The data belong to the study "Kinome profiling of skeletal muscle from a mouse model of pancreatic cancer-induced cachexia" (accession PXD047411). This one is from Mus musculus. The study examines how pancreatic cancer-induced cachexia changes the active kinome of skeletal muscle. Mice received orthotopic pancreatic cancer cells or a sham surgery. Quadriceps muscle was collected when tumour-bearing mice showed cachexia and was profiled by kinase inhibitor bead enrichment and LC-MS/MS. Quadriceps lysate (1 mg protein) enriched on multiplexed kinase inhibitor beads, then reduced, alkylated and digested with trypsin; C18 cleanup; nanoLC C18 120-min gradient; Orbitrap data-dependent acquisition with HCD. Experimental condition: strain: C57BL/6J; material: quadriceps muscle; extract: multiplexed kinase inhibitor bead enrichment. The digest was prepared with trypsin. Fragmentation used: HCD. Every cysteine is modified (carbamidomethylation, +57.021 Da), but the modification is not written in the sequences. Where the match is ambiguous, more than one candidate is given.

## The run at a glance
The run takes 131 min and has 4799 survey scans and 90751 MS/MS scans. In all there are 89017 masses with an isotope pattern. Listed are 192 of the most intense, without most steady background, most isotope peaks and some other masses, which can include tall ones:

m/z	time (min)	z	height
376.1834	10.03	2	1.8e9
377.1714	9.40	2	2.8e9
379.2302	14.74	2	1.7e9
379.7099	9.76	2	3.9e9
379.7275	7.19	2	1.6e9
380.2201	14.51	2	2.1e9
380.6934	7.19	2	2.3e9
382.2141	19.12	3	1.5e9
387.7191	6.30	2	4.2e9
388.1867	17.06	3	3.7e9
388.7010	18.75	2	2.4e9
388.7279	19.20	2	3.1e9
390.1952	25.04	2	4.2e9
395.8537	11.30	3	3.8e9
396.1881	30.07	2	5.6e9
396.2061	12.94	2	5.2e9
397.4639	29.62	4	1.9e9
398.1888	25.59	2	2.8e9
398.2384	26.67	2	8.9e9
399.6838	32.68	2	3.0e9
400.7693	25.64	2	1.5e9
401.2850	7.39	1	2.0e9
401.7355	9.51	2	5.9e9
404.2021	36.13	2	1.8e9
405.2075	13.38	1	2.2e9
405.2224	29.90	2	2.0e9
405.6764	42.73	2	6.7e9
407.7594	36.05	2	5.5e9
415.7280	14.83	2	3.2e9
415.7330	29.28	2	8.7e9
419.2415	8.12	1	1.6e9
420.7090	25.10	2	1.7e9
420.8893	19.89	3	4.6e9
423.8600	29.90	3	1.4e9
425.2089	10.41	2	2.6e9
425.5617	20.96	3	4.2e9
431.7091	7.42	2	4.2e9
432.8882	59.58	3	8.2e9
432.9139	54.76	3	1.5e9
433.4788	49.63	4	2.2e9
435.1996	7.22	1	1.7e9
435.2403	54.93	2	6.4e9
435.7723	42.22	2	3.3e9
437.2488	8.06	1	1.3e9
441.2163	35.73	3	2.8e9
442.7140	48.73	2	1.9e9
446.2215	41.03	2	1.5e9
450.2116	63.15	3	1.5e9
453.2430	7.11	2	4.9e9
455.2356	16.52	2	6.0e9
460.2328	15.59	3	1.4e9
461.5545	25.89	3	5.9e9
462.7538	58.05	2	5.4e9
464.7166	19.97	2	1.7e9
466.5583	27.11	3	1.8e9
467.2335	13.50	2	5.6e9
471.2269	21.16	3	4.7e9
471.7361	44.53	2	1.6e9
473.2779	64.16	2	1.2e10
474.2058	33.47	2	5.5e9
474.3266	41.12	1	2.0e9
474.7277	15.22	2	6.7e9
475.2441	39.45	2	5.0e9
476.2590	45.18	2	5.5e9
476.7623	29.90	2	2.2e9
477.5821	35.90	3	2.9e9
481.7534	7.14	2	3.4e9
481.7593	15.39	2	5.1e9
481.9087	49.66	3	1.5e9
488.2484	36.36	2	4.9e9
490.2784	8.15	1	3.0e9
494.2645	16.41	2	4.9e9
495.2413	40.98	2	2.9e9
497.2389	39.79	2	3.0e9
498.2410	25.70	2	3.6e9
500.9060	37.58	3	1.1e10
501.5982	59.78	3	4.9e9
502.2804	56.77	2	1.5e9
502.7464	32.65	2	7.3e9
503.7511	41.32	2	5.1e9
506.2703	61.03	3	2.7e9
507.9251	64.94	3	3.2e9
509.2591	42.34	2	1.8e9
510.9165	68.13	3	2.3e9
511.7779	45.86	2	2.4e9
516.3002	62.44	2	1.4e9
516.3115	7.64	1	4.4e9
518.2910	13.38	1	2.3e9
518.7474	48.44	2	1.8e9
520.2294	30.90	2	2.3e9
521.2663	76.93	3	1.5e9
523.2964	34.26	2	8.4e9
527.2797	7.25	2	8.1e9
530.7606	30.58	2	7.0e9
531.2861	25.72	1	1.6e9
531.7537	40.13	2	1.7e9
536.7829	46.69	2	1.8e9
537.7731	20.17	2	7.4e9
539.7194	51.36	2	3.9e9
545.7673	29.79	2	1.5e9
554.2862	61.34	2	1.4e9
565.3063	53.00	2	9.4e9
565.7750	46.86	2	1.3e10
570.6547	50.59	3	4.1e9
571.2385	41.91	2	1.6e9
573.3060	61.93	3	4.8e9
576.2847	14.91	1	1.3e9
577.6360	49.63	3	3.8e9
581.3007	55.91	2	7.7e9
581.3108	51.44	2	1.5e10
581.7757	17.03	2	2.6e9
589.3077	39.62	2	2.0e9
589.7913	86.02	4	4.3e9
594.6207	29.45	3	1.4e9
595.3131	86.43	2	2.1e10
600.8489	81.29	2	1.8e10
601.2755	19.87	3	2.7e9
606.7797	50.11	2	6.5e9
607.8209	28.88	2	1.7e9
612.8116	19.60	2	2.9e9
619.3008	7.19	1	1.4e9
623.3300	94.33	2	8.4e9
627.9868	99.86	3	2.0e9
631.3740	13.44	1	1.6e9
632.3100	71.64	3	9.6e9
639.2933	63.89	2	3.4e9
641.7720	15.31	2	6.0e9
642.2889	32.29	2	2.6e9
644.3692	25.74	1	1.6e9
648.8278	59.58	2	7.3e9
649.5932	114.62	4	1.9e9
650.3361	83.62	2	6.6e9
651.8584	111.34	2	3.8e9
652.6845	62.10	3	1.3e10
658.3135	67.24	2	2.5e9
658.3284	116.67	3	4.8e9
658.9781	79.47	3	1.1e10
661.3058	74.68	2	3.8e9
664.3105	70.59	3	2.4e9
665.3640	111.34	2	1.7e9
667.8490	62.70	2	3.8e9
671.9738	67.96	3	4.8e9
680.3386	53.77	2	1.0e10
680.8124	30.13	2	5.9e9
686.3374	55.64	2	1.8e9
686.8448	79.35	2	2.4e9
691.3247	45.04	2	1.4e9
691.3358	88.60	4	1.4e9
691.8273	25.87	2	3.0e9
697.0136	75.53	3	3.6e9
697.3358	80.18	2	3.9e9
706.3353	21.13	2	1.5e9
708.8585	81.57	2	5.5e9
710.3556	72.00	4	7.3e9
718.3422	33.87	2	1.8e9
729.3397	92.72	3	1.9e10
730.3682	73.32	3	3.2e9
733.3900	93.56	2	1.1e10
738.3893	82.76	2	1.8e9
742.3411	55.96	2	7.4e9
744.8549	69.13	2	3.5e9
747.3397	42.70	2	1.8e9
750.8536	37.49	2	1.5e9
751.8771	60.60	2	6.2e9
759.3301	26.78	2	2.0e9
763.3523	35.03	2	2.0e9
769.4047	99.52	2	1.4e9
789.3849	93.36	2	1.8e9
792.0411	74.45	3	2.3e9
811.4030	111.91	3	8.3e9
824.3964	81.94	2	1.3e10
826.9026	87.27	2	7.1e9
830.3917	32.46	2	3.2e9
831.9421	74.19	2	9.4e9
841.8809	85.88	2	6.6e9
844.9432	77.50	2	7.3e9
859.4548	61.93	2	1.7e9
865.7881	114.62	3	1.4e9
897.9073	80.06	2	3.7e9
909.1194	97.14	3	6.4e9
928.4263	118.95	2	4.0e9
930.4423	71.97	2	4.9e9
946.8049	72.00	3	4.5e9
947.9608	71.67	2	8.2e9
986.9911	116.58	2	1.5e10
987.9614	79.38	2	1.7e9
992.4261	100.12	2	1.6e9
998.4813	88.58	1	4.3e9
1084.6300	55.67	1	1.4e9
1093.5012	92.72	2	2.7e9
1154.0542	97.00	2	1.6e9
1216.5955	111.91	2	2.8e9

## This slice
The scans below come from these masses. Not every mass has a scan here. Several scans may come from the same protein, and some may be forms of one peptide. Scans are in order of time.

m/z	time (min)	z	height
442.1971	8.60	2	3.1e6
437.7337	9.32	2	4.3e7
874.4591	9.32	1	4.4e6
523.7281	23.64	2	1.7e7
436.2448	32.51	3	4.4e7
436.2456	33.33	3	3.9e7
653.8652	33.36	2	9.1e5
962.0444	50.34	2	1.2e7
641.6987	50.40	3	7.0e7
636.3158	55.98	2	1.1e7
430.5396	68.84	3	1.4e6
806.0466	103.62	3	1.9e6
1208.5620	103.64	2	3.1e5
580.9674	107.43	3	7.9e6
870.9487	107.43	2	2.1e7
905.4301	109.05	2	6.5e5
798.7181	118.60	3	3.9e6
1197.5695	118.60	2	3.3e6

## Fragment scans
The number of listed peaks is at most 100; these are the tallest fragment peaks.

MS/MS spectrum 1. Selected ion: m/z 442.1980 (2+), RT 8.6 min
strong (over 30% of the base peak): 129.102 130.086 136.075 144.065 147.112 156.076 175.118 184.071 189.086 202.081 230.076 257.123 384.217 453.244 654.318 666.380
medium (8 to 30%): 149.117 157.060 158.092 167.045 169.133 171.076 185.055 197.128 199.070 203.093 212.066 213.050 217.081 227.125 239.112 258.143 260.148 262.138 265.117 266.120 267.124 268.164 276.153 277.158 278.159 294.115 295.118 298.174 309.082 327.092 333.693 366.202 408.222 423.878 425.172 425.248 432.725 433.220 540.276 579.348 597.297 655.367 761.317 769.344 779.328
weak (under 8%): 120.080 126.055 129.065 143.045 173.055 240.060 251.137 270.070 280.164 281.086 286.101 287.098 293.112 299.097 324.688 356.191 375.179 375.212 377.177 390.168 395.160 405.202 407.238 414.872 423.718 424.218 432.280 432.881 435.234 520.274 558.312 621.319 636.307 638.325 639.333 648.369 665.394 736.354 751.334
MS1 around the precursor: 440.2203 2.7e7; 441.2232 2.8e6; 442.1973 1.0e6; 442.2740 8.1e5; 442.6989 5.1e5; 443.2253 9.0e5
Peak labels: y1 at 156.076, y2 at 257.123, y3 at 356.191, y4 at 453.244, y4²⁺ at 227.125, y5 at 540.276, y6 at 597.297, y7 at 654.318, y8 at 769.344, b2 at 230.076, b3 at 287.098, y2-H2O at 239.112, y4-H2O at 435.234, y7-H2O at 636.307, y8-H2O at 751.334, b2-H2O at 212.066, b2-NH3 at 213.050, b3-NH3 at 270.070, b4-NH3 at 327.092, a2 at 202.081, int. PVT-H2O at 280.164, int. PVT at 298.174
Putative IDs:
* NDGGSPVTH: high

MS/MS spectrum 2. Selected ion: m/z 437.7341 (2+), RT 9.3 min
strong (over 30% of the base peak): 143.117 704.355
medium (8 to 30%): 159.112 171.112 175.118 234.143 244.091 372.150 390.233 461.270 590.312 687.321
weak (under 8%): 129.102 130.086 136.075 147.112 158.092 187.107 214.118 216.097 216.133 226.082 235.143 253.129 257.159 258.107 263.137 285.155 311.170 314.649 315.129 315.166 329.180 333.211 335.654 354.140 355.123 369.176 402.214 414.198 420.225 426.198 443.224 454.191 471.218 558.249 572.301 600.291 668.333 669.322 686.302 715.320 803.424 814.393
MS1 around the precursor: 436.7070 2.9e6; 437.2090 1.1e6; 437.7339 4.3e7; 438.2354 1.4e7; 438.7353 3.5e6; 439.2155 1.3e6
Peak labels: y1 at 147.112, y2 at 234.143, y3 at 333.211, y4 at 390.233, y5 at 461.270, y6 at 590.312, y7 at 704.355, y8 at 803.424, y8²⁺ at 402.214, b2 at 171.112, b3 at 285.155, b4 at 414.198, y1-H2O at 129.102, y1-NH3 at 130.086, y2-H2O at 216.133, y4-NH3²⁺ at 187.107, y6-H2O at 572.301, a2 at 143.117, a3 at 257.159, int. VN at 214.118, int. NE-CO at 216.097, int. NE-H2O at 226.082, int. NE at 244.091, int. EAG at 258.107, int. NEA at 315.129, int. AGVS at 315.166, int. NEAG at 372.150
Putative IDs:
* AVNEAGVSK: high

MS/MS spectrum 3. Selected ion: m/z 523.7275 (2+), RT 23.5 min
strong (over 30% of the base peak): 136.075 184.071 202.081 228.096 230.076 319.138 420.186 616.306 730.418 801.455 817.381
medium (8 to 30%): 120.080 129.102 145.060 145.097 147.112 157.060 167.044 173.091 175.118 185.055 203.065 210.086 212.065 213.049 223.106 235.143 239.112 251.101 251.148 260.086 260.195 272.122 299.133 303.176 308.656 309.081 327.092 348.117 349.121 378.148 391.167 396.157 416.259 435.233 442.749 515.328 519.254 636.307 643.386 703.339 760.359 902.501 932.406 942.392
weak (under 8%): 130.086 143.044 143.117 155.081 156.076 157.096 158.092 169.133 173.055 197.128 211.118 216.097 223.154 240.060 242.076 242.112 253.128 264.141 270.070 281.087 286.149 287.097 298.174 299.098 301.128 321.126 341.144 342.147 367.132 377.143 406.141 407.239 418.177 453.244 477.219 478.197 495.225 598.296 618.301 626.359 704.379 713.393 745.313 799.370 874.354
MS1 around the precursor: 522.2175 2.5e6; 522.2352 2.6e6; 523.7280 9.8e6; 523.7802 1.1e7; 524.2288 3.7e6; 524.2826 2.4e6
Compared with scan 1, the neutral mass is about 163.06 Da heavier. Recurring here: scan 1's b2 and b3. Shifted by that mass, divided by the ion's charge: that scan's y1 to 319.138 (y2 here), y2 to 420.186 (y3 here), y3 to 519.254 (y4 here), y4 to 616.306 (y5 here), y4²⁺ to 308.656 (y5²⁺ here).
Peak labels: y2 at 319.138, y3 at 420.186, y4 at 519.254, y5 at 616.306, y5²⁺ at 308.656, y6 at 703.339, y7 at 760.359, y8 at 817.381, y9 at 932.406, b2 at 230.076, b3 at 287.097, y2-H2O at 301.128, y5-H2O at 598.296, y8-H2O at 799.370, b2-H2O at 212.065, b2-NH3 at 213.049, b3-NH3 at 270.070, b4-NH3 at 327.092, a2 at 202.081, int. GSP at 242.112, int. PVT at 298.174, int. GGSP at 299.133, int. PVTH at 435.233, immonium Y at 136.075
Putative IDs:
* NDGGSPVTHY: high

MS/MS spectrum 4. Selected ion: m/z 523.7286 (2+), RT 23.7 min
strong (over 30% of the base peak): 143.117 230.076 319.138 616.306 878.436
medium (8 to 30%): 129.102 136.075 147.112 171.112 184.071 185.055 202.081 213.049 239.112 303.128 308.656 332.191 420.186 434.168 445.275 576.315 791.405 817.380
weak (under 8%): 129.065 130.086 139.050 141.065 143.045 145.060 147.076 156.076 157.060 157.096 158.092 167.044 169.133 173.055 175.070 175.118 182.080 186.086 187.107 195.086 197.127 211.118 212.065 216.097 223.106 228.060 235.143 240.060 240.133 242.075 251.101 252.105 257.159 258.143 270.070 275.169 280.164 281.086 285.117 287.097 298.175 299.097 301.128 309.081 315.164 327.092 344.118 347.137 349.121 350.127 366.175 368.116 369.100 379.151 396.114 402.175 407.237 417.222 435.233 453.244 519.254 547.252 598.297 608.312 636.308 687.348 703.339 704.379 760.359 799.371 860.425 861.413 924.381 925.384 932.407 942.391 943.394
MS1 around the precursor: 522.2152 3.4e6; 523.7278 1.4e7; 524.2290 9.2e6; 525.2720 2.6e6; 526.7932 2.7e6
The same precursor as scan 3 and at about the same time. The peaks in common include scan 3's y3, y4, y5, y5²⁺, y6, y7, y8 and y9.
Peak labels: y1 at 182.080, y2 at 319.138, y3 at 420.186, y4 at 519.254, y5 at 616.306, y5²⁺ at 308.656, y6 at 703.339, y7 at 760.359, y8 at 817.380, y9 at 932.407, b2 at 230.076, b3 at 287.097, b4 at 344.118, y2-H2O at 301.128, y3-H2O at 402.175, y5-H2O at 598.297, y8-H2O at 799.371, b2-H2O at 212.065, b2-NH3 at 213.049, b3-NH3 at 270.070, b4-NH3 at 327.092, a2 at 202.081, int. PVT-H2O at 280.164, int. PVT at 298.175, int. PVTH at 435.233, immonium Y at 136.075
Putative IDs:
* NDGGSPVTHY: high

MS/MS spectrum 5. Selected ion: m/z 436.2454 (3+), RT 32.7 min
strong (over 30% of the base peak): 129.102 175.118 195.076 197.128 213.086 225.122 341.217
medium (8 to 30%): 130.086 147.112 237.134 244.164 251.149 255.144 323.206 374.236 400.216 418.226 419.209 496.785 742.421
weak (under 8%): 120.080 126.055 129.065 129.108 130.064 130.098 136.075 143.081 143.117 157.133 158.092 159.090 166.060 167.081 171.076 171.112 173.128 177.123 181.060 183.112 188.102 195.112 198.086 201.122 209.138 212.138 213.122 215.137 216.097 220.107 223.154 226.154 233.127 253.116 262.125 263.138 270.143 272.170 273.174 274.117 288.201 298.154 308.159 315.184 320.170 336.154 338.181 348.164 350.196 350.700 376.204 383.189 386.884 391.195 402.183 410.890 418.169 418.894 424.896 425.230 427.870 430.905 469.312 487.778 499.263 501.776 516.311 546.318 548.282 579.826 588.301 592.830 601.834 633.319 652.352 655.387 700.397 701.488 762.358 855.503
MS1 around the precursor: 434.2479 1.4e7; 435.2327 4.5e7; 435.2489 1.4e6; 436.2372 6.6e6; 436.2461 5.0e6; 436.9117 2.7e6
Peak labels: y1 at 147.112, y2 at 244.164, y3 at 341.217, y3²⁺ at 171.112, y4 at 469.312, y5 at 655.387, y6 at 742.421, y7 at 855.503, y8²⁺ at 496.785, y9²⁺ at 546.318, b2 at 216.097, y1-H2O at 129.102, y1-NH3 at 130.086, y2-H2O at 226.154, y3-H2O at 323.206, y8-H2O²⁺ at 487.778, b2-H2O at 198.086, b5-NH3 at 548.282, a2 at 188.102, int. TVH-H2O at 320.170, int. TVH at 338.181, int. SWKP at 499.263, immonium W at 159.090
Putative IDs:
* NTVHLSWKPPK: high

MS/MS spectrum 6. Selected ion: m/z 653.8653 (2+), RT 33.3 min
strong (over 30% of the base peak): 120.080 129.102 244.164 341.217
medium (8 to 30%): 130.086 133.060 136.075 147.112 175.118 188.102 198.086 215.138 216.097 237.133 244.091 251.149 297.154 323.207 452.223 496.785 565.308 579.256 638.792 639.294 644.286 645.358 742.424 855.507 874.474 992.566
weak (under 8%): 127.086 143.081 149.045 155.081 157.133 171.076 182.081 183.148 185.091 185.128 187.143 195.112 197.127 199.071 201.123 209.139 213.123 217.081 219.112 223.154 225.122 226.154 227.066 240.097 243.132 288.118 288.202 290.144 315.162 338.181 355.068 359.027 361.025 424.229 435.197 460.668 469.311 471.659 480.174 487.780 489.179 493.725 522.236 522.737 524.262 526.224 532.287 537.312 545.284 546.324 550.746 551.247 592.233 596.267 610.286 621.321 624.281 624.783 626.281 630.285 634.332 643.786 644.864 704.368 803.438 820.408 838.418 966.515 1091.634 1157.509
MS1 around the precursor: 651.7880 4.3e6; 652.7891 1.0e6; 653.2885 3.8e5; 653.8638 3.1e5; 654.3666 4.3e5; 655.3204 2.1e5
The same neutral mass as scan 5, in a different charge state. The peaks in common include scan 5's y1, y2, y3, y4, y6, y7, y8²⁺ and y9²⁺.
Peak labels: y1 at 147.112, y2 at 244.164, y3 at 341.217, y4 at 469.311, y6 at 742.424, y7 at 855.507, y8 at 992.566, y8²⁺ at 496.785, y9 at 1091.634, y9²⁺ at 546.324, b2 at 216.097, b3 at 315.162, b4 at 452.223, b5 at 565.308, b7 at 838.418, b8 at 966.515, b9²⁺ at 532.287, y1-H2O at 129.102, y1-NH3 at 130.086, y2-H2O at 226.154, y3-H2O at 323.207, y8-H2O²⁺ at 487.780, y9-H2O²⁺ at 537.312, b2-H2O at 198.086, b2-NH3 at 199.071, b3-H2O at 297.154, b4-NH3 at 435.197, b6-H2O at 634.332, b7-H2O at 820.408, a2 at 188.102, a4 at 424.229, precursor-H2O²⁺ at 644.864, precursor-NH3²⁺ at 645.358, int. PP at 195.112, int. TV at 201.123, int. VH-CO at 209.139, int. HL-CO at 223.154, int. VH at 237.133, int. HL at 251.149, int. TVH at 338.181, int. HLSW at 524.262
Putative IDs:
* NTVHLSWKPPK: high

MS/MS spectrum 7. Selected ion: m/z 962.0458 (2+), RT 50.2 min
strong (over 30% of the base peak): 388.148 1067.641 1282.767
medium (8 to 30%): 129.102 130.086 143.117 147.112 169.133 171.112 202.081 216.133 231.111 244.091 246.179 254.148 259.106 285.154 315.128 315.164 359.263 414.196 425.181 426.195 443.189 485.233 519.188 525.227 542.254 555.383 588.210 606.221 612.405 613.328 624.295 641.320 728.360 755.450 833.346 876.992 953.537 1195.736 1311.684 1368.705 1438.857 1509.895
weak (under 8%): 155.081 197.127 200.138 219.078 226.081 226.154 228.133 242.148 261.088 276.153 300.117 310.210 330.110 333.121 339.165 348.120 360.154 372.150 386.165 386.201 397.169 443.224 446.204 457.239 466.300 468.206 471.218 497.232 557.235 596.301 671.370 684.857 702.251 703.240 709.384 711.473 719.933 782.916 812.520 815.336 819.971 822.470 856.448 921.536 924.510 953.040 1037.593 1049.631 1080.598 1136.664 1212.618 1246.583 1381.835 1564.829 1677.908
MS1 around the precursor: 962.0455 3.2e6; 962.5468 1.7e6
Against scan 2, this peptide measures about 1048.62 Da heavier. Recurring here: that scan's b2, b3, b4 and y1. Shifted by that mass: that scan's y2 to 1282.767 (y13 here), y3 to 1381.835 (y14 here), y4 to 1438.857 (y15 here), y5 to 1509.895 (y16 here).
Peak labels: y1 at 147.112, y2 at 246.179, y3 at 359.263, y5 at 555.383, y6 at 612.405, y7 at 711.473, y8 at 812.520, y11 at 1067.641, y12 at 1195.736, y13 at 1282.767, y14 at 1381.835, y15 at 1438.857, y15²⁺ at 719.933, y16 at 1509.895, y16²⁺ at 755.450, y17²⁺ at 819.971, y18²⁺ at 876.992, b2 at 171.112, b3 at 285.154, b4 at 414.196, b5 at 485.233, b6 at 542.254, b7 at 641.320, b8 at 728.360, b9 at 856.448, b13 at 1212.618, b14 at 1311.684, b15 at 1368.705, b15²⁺ at 684.857, b17 at 1564.829, b17²⁺ at 782.916, b18 at 1677.908, y1-H2O at 129.102, y1-NH3 at 130.086, y11-H2O at 1049.631, b4-NH3 at 397.169, b5-NH3 at 468.206, b6-NH3 at 525.227, b7-NH3 at 624.295, a2 at 143.117, a4 at 386.201, a5 at 457.239, a7 at 613.328, precursor-H2O²⁺ at 953.040, precursor-NH3²⁺ at 953.537, int. GP at 155.081, int. PV-CO at 169.133, int. PV at 197.127, int. SK at 216.133, int. NE-H2O at 226.081, int. KP at 226.154, int. AGV at 228.133, int. NE at 244.091, int. VGP at 254.148, int. PVI at 310.210, int. NEA at 315.128, int. AGVS at 315.164, int. NEAG at 372.150
Putative IDs:
* AVNEAGVSKPSATVGPVIVK: high

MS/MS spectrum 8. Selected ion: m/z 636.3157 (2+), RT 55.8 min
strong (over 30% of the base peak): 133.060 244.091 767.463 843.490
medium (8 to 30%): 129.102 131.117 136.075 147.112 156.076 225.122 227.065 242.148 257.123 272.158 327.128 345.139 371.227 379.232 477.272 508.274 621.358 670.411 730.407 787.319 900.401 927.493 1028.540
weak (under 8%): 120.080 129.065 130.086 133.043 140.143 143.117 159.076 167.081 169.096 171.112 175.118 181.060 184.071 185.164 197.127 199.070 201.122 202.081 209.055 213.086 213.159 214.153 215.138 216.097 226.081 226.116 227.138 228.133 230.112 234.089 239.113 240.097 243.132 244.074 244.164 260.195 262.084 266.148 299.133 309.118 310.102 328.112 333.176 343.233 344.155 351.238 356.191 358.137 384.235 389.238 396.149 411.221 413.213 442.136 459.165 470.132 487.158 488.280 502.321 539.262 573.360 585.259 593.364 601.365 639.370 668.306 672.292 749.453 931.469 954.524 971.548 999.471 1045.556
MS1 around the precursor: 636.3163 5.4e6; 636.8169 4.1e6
Peak labels: y1 at 147.112, y2 at 260.195, y3 at 389.238, y4 at 502.321, y5 at 573.360, y6 at 670.411, y7 at 767.463, y7²⁺ at 384.235, y8 at 927.493, y9 at 1028.540, b2 at 244.091, b3 at 345.139, y1-H2O at 129.102, y1-NH3 at 130.086, y3-H2O at 371.227, y7-H2O at 749.453, b2-H2O at 226.081, b2-NH3 at 227.065, b3-H2O at 327.128, b3-NH3 at 328.112, b4-H2O at 487.158, a2 at 216.097, int. PPA at 266.148, int. PPAI at 379.232, int. PAIE at 411.221, int. PPAIE at 508.274, int. PPAIEL at 621.358, immonium C(cam) at 133.043
Putative IDs:
* DQTCPPAIELK: high

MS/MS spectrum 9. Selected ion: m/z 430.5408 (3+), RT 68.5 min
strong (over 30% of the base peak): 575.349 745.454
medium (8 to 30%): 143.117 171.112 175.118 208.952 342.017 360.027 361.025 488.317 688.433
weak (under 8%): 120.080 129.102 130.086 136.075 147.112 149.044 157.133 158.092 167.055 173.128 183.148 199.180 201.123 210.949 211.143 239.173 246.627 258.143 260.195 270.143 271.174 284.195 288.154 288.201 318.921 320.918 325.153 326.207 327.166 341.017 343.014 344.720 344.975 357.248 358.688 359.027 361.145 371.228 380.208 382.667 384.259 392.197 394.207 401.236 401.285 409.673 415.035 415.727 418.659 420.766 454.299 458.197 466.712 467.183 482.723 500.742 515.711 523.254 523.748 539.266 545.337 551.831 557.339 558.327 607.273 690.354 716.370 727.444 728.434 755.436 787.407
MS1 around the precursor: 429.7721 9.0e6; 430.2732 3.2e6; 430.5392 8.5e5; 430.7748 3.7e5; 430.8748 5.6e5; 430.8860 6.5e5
Peak labels: y1 at 147.112, y2 at 260.195, y3 at 357.248, y4 at 454.299, y5 at 607.273, y8²⁺ at 482.723, y9²⁺ at 539.266, y10³⁺ at 392.197, y1-H2O at 129.102, y1-NH3 at 130.086, immonium Y at 136.075
Putative IDs:
* DPIYPPDPPIK, carrying a calcium ion in place of two protons (+37.947 Da) at an undetermined site: low

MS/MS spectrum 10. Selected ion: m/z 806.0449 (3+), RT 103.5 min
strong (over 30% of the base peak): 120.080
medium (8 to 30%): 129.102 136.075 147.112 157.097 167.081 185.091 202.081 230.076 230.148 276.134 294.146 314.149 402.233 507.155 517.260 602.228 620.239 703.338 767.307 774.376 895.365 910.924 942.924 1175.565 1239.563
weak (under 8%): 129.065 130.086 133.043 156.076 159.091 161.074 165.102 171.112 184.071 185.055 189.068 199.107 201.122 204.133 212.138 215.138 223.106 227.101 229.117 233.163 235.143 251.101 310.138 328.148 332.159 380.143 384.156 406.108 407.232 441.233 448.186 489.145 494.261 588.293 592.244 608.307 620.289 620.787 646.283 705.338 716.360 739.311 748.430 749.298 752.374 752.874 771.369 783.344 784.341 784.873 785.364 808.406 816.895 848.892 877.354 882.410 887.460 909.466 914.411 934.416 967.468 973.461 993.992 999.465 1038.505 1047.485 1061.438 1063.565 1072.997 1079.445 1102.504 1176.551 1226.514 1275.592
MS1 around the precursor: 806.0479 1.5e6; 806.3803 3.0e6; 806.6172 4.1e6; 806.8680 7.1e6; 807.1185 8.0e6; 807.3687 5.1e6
Peak labels: y1 at 147.112, y2 at 204.133, y4 at 402.233, y5 at 517.260, y6 at 703.338, y7 at 774.376, y8 at 887.460, y9 at 1047.485, y11 at 1275.592, b2 at 230.076, y1-H2O at 129.102, y1-NH3 at 130.086, a2 at 202.081, immonium C(cam) at 133.043, immonium Y at 136.075, immonium W at 159.091
Putative IDs:
* NDGGSPVTHYIVECLAWDPTGK: high

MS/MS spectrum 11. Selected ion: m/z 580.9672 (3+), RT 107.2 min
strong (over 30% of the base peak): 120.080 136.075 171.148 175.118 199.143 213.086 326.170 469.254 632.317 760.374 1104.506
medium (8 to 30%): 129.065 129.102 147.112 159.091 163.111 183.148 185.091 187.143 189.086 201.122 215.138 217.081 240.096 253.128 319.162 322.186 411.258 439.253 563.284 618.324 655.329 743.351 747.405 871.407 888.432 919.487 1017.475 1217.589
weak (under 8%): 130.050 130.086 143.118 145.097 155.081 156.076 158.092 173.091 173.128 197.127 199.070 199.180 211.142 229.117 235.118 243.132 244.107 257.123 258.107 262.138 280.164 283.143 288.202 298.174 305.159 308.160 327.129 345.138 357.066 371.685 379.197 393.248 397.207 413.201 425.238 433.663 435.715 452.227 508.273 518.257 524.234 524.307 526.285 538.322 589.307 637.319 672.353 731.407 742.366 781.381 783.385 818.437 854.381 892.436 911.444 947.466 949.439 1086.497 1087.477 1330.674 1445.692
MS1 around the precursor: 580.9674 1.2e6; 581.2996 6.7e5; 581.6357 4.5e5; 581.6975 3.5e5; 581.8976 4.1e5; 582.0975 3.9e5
Peak labels: y1 at 175.118, y2 at 322.186, y3 at 469.254, y4 at 632.317, y5 at 760.374, y6 at 888.432, y7 at 1017.475, y8 at 1104.506, y9 at 1217.589, y10 at 1330.674, y11 at 1445.692, b2 at 199.143, b5 at 524.307, y1-NH3 at 158.092, y2-NH3 at 305.159, y3-NH3 at 452.227, y5-NH3 at 743.351, y6-NH3 at 871.407, y8-H2O at 1086.497, y8-NH3 at 1087.477, a2 at 171.148, int. IS-CO at 173.128, int. PD-CO at 185.091, int. SE-CO at 189.086, int. VP at 197.127, int. SE-H2O at 199.070, int. IS at 201.122, int. PD at 213.086, int. SE at 217.081, int. DL at 229.117, int. EQ-H2O at 240.096, int. QQ at 257.123, int. EQ at 258.107, int. PDL at 326.170, int. SEQ-H2O at 327.129, int. SEQ at 345.138, int. VPDL at 425.238, int. PDLI at 439.253, int. PDLIS at 526.285, int. PDLISE at 655.329, immonium F at 120.080, immonium Y at 136.075
Putative IDs:
* VVPDLISEQQYFFR: high

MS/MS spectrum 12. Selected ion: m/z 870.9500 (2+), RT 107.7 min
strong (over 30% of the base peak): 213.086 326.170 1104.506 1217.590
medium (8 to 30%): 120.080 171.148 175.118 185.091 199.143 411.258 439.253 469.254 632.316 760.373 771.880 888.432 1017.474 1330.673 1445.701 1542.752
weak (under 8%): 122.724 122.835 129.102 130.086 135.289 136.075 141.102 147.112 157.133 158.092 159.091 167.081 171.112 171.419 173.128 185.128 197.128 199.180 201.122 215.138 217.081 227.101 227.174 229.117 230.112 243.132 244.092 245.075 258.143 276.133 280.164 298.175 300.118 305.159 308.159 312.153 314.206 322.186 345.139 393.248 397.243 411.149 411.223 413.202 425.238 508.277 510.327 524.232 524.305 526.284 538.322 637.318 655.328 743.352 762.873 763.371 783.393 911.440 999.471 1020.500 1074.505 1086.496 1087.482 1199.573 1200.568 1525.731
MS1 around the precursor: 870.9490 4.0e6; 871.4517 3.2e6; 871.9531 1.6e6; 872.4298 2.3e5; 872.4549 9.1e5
The same neutral mass as scan 11, at another charge and at about the same time. Shared peaks include that scan's y4, y5, y6, y7, y8, y9, y10 and y11.
Peak labels: y1 at 175.118, y2 at 322.186, y3 at 469.254, y4 at 632.316, y5 at 760.373, y6 at 888.432, y7 at 1017.474, y8 at 1104.506, y9 at 1217.590, y10 at 1330.673, y11 at 1445.701, y12 at 1542.752, y12²⁺ at 771.880, b2 at 199.143, b4 at 411.223, b5 at 524.305, y1-NH3 at 158.092, y2-NH3 at 305.159, y5-NH3 at 743.352, y7-H2O at 999.471, y8-H2O at 1086.496, y8-NH3 at 1087.482, y9-H2O at 1199.573, y9-NH3 at 1200.568, y12-NH3 at 1525.731, y12-H2O²⁺ at 762.873, y12-NH3²⁺ at 763.371, a2 at 171.148, int. IS-CO at 173.128, int. PD-CO at 185.091, int. VP at 197.128, int. LI-CO at 199.180, int. IS at 201.122, int. PD at 213.086, int. SE at 217.081, int. LI at 227.174, int. DL at 229.117, int. VPD at 312.153, int. LIS at 314.206, int. PDL at 326.170, int. SEQ at 345.139, int. VPDL at 425.238, int. PDLI at 439.253, int. PDLIS at 526.284, int. PDLISE at 655.328, immonium F at 120.080, immonium Y at 136.075
Putative IDs:
* VVPDLISEQQYFFR: high

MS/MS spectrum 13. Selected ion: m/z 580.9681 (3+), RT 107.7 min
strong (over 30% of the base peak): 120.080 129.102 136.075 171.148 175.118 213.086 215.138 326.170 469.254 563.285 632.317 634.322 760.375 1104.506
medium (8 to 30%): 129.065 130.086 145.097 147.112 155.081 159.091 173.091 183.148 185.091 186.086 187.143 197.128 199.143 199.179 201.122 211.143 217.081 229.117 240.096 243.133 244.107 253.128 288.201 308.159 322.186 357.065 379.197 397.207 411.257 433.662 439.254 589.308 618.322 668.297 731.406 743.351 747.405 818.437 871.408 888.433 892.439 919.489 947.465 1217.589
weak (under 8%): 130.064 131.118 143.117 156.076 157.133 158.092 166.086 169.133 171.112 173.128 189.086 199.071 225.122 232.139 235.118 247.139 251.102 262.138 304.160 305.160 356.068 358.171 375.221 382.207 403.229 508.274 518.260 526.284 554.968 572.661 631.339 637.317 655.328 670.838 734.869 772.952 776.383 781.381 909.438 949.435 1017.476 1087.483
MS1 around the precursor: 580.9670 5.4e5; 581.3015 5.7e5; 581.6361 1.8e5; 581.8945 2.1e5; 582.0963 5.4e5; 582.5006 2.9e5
The same precursor as scan 11. Shared peaks include scan 11's y2, y3, y4, y5, y6, y7, y8 and y9.
Peak labels: y1 at 175.118, y2 at 322.186, y3 at 469.254, y4 at 632.317, y5 at 760.375, y6 at 888.433, y7 at 1017.476, y8 at 1104.506, y9 at 1217.589, b2 at 199.143, y1-NH3 at 158.092, y2-NH3 at 305.160, y5-NH3 at 743.351, y6-NH3 at 871.408, y8-NH3 at 1087.483, a2 at 171.148, int. PDL at 326.170, int. PDLI at 439.254, int. PDLIS at 526.284, int. PDLISE at 655.328, immonium F at 120.080, immonium Y at 136.075
Putative IDs:
* VVPDLISEQQYFFR: high

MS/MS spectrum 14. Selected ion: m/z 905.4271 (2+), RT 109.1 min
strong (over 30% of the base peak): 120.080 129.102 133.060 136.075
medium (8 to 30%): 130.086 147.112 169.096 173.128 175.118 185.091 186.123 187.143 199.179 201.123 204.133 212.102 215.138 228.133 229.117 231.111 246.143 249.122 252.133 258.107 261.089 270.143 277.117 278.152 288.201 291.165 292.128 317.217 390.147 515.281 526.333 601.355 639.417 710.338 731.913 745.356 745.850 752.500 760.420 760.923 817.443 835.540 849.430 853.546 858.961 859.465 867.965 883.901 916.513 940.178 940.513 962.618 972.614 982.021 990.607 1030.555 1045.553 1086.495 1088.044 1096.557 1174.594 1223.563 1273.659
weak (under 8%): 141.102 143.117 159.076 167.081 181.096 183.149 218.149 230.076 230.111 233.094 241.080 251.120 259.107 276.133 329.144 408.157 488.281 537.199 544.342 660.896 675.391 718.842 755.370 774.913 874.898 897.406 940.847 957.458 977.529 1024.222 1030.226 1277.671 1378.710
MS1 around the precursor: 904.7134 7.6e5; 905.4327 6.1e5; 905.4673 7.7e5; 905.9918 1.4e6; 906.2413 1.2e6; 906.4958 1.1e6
Peak labels: y1 at 147.112, y2 at 218.149, y3 at 317.217, y5 at 544.342, y9 at 916.513, y10 at 1045.553, y11 at 1174.594, y12 at 1273.659, b2 at 277.117, b3 at 408.157, b4 at 537.199, y1-H2O at 129.102, y1-NH3 at 130.086, y2-NH3 at 201.123, b2-H2O at 259.107, b3-H2O at 390.147, a2 at 249.122, int. DVN at 329.144, immonium F at 120.080
Putative IDs:
* EFMEVEEGTDVNIVAK: high

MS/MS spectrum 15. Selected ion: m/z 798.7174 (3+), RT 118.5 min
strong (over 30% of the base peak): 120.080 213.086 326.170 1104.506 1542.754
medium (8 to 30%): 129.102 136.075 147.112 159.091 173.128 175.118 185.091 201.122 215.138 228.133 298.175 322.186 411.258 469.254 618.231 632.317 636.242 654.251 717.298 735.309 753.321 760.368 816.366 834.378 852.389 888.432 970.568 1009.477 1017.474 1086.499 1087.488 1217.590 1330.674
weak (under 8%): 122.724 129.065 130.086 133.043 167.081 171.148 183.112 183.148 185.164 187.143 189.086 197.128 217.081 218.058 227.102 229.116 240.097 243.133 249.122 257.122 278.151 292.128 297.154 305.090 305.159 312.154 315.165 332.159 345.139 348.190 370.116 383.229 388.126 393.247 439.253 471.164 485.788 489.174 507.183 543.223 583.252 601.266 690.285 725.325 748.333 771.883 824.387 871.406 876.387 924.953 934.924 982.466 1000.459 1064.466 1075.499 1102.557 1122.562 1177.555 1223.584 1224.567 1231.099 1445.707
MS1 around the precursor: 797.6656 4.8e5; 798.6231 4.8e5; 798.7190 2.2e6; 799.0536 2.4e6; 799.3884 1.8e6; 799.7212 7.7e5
Relative to scan 12, this peptide measures about 653.24 Da heavier. The peaks in common include that scan's y6, y7, y8, y9, y10, y11, y12 and y12²⁺. Shifted by that mass: scan 12's b2 to 852.389 (b8 here), b4 to 1064.466 (b10 here), b5 to 1177.555 (b11 here).
Peak labels: y1 at 175.118, y2 at 322.186, y3 at 469.254, y4 at 632.317, y5 at 760.368, y6 at 888.432, y7 at 1017.474, y8 at 1104.506, y9 at 1217.590, y10 at 1330.674, y11 at 1445.707, y12 at 1542.754, y12²⁺ at 771.883, b2 at 218.058, b3 at 305.090, b5 at 507.183, b6 at 654.251, b7 at 753.321, b8 at 852.389, b10 at 1064.466, b11 at 1177.555, y2-NH3 at 305.159, y6-NH3 at 871.406, y8-H2O at 1086.499, y8-NH3 at 1087.488, b4-H2O at 388.126, b5-H2O at 489.174, b6-H2O at 636.242, b7-H2O at 735.309, b8-H2O at 834.378, a1 at 133.043, a7 at 725.325, int. IS-CO at 173.128, int. IS-H2O at 183.112, int. PD-CO at 185.091, int. ST at 189.086, int. VP at 197.128, int. IS at 201.122, int. PD at 213.086, int. SE at 217.081, int. DL at 229.116, int. TF at 249.122, int. QQ at 257.122, int. QY at 292.128, int. VPD at 312.154, int. PDL at 326.170, int. SEQ at 345.139, int. TFV at 348.190, int. PDLI at 439.253, immonium F at 120.080, immonium Y at 136.075
Putative IDs:
* CGSTTFVVPDLISEQQYFFR: high

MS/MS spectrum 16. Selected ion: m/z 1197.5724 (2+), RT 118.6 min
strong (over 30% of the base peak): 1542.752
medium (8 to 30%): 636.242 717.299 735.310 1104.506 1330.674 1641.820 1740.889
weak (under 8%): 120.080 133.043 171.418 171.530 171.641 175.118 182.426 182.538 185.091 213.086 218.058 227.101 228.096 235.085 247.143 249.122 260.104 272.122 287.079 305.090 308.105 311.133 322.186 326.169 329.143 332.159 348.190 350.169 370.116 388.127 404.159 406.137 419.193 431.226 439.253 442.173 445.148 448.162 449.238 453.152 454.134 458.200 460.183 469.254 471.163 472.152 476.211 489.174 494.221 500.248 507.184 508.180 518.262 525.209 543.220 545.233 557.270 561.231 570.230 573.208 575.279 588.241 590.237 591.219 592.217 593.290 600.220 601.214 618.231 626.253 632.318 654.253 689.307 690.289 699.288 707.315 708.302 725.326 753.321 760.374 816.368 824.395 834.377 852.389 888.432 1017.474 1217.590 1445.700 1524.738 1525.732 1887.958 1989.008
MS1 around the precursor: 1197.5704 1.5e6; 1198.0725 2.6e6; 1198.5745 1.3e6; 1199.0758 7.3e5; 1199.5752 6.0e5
The same neutral mass as scan 15, in a different charge state and at about the same time. Shared peaks include scan 15's y5, y6, y7, y8, y9, y10, y11 and y12.
Peak labels: y1 at 175.118, y2 at 322.186, y3 at 469.254, y4 at 632.318, y5 at 760.374, y6 at 888.432, y7 at 1017.474, y8 at 1104.506, y9 at 1217.590, y10 at 1330.674, y11 at 1445.700, y12 at 1542.752, y13 at 1641.820, y14 at 1740.889, y15 at 1887.958, y16 at 1989.008, b2 at 218.058, b3 at 305.090, b4 at 406.137, b5 at 507.184, b6 at 654.253, b7 at 753.321, b8 at 852.389, y12-H2O at 1524.738, y12-NH3 at 1525.732, b3-H2O at 287.079, b4-H2O at 388.127, b5-H2O at 489.174, b6-H2O at 636.242, b7-H2O at 735.310, b8-H2O at 834.377, a1 at 133.043, a7 at 725.326, a8 at 824.395, int. PD-CO at 185.091, int. PD at 213.086, int. FV at 247.143, int. TF at 249.122, int. PDL at 326.169, int. TTF-H2O at 332.159, int. TFV at 348.190, int. TTF at 350.169, int. PDLI at 439.253, int. TTFV at 449.238, immonium F at 120.080
Putative IDs:
* CGSTTFVVPDLISEQQYFFR: high

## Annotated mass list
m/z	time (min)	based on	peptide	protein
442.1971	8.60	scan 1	NDGGSPVTH	Ttn
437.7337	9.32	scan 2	AVNEAGVSK	Ttn
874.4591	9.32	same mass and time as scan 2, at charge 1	AVNEAGVSK	Ttn
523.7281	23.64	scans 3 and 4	NDGGSPVTHY	Ttn
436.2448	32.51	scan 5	NTVHLSWKPPK	Ttn
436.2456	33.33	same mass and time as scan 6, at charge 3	NTVHLSWKPPK	Ttn
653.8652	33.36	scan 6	NTVHLSWKPPK	Ttn
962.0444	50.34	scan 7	AVNEAGVSKPSATVGPVIVK	Ttn
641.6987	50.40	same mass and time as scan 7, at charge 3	AVNEAGVSKPSATVGPVIVK	Ttn
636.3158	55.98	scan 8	DQTCPPAIELK	Ttn
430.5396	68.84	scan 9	DPIYPPDPPIK and a calcium ion in place of two protons (+37.947 Da), position not fixed by the fragments (only a guess)	Ttn, if the peptide is right
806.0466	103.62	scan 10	NDGGSPVTHYIVECLAWDPTGK	Ttn
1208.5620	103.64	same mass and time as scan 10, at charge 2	NDGGSPVTHYIVECLAWDPTGK	Ttn
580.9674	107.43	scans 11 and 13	VVPDLISEQQYFFR	Ttn
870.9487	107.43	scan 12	VVPDLISEQQYFFR	Ttn
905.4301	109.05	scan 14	EFMEVEEGTDVNIVAK	Ttn
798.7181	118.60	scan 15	CGSTTFVVPDLISEQQYFFR	Ttn
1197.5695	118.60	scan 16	CGSTTFVVPDLISEQQYFFR	Ttn

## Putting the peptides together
- Scans 1, 2, 3, 4, 5, 6, 7, 8, 10, 11, 12, 13, 14, 15 and 16: 10 peptides of Titin (Ttn, A2ASS6). These scans cover residues 17754-17773, 17815-17847 and 17882-17928 of its 35213 residues. Scan 9 may belong here too.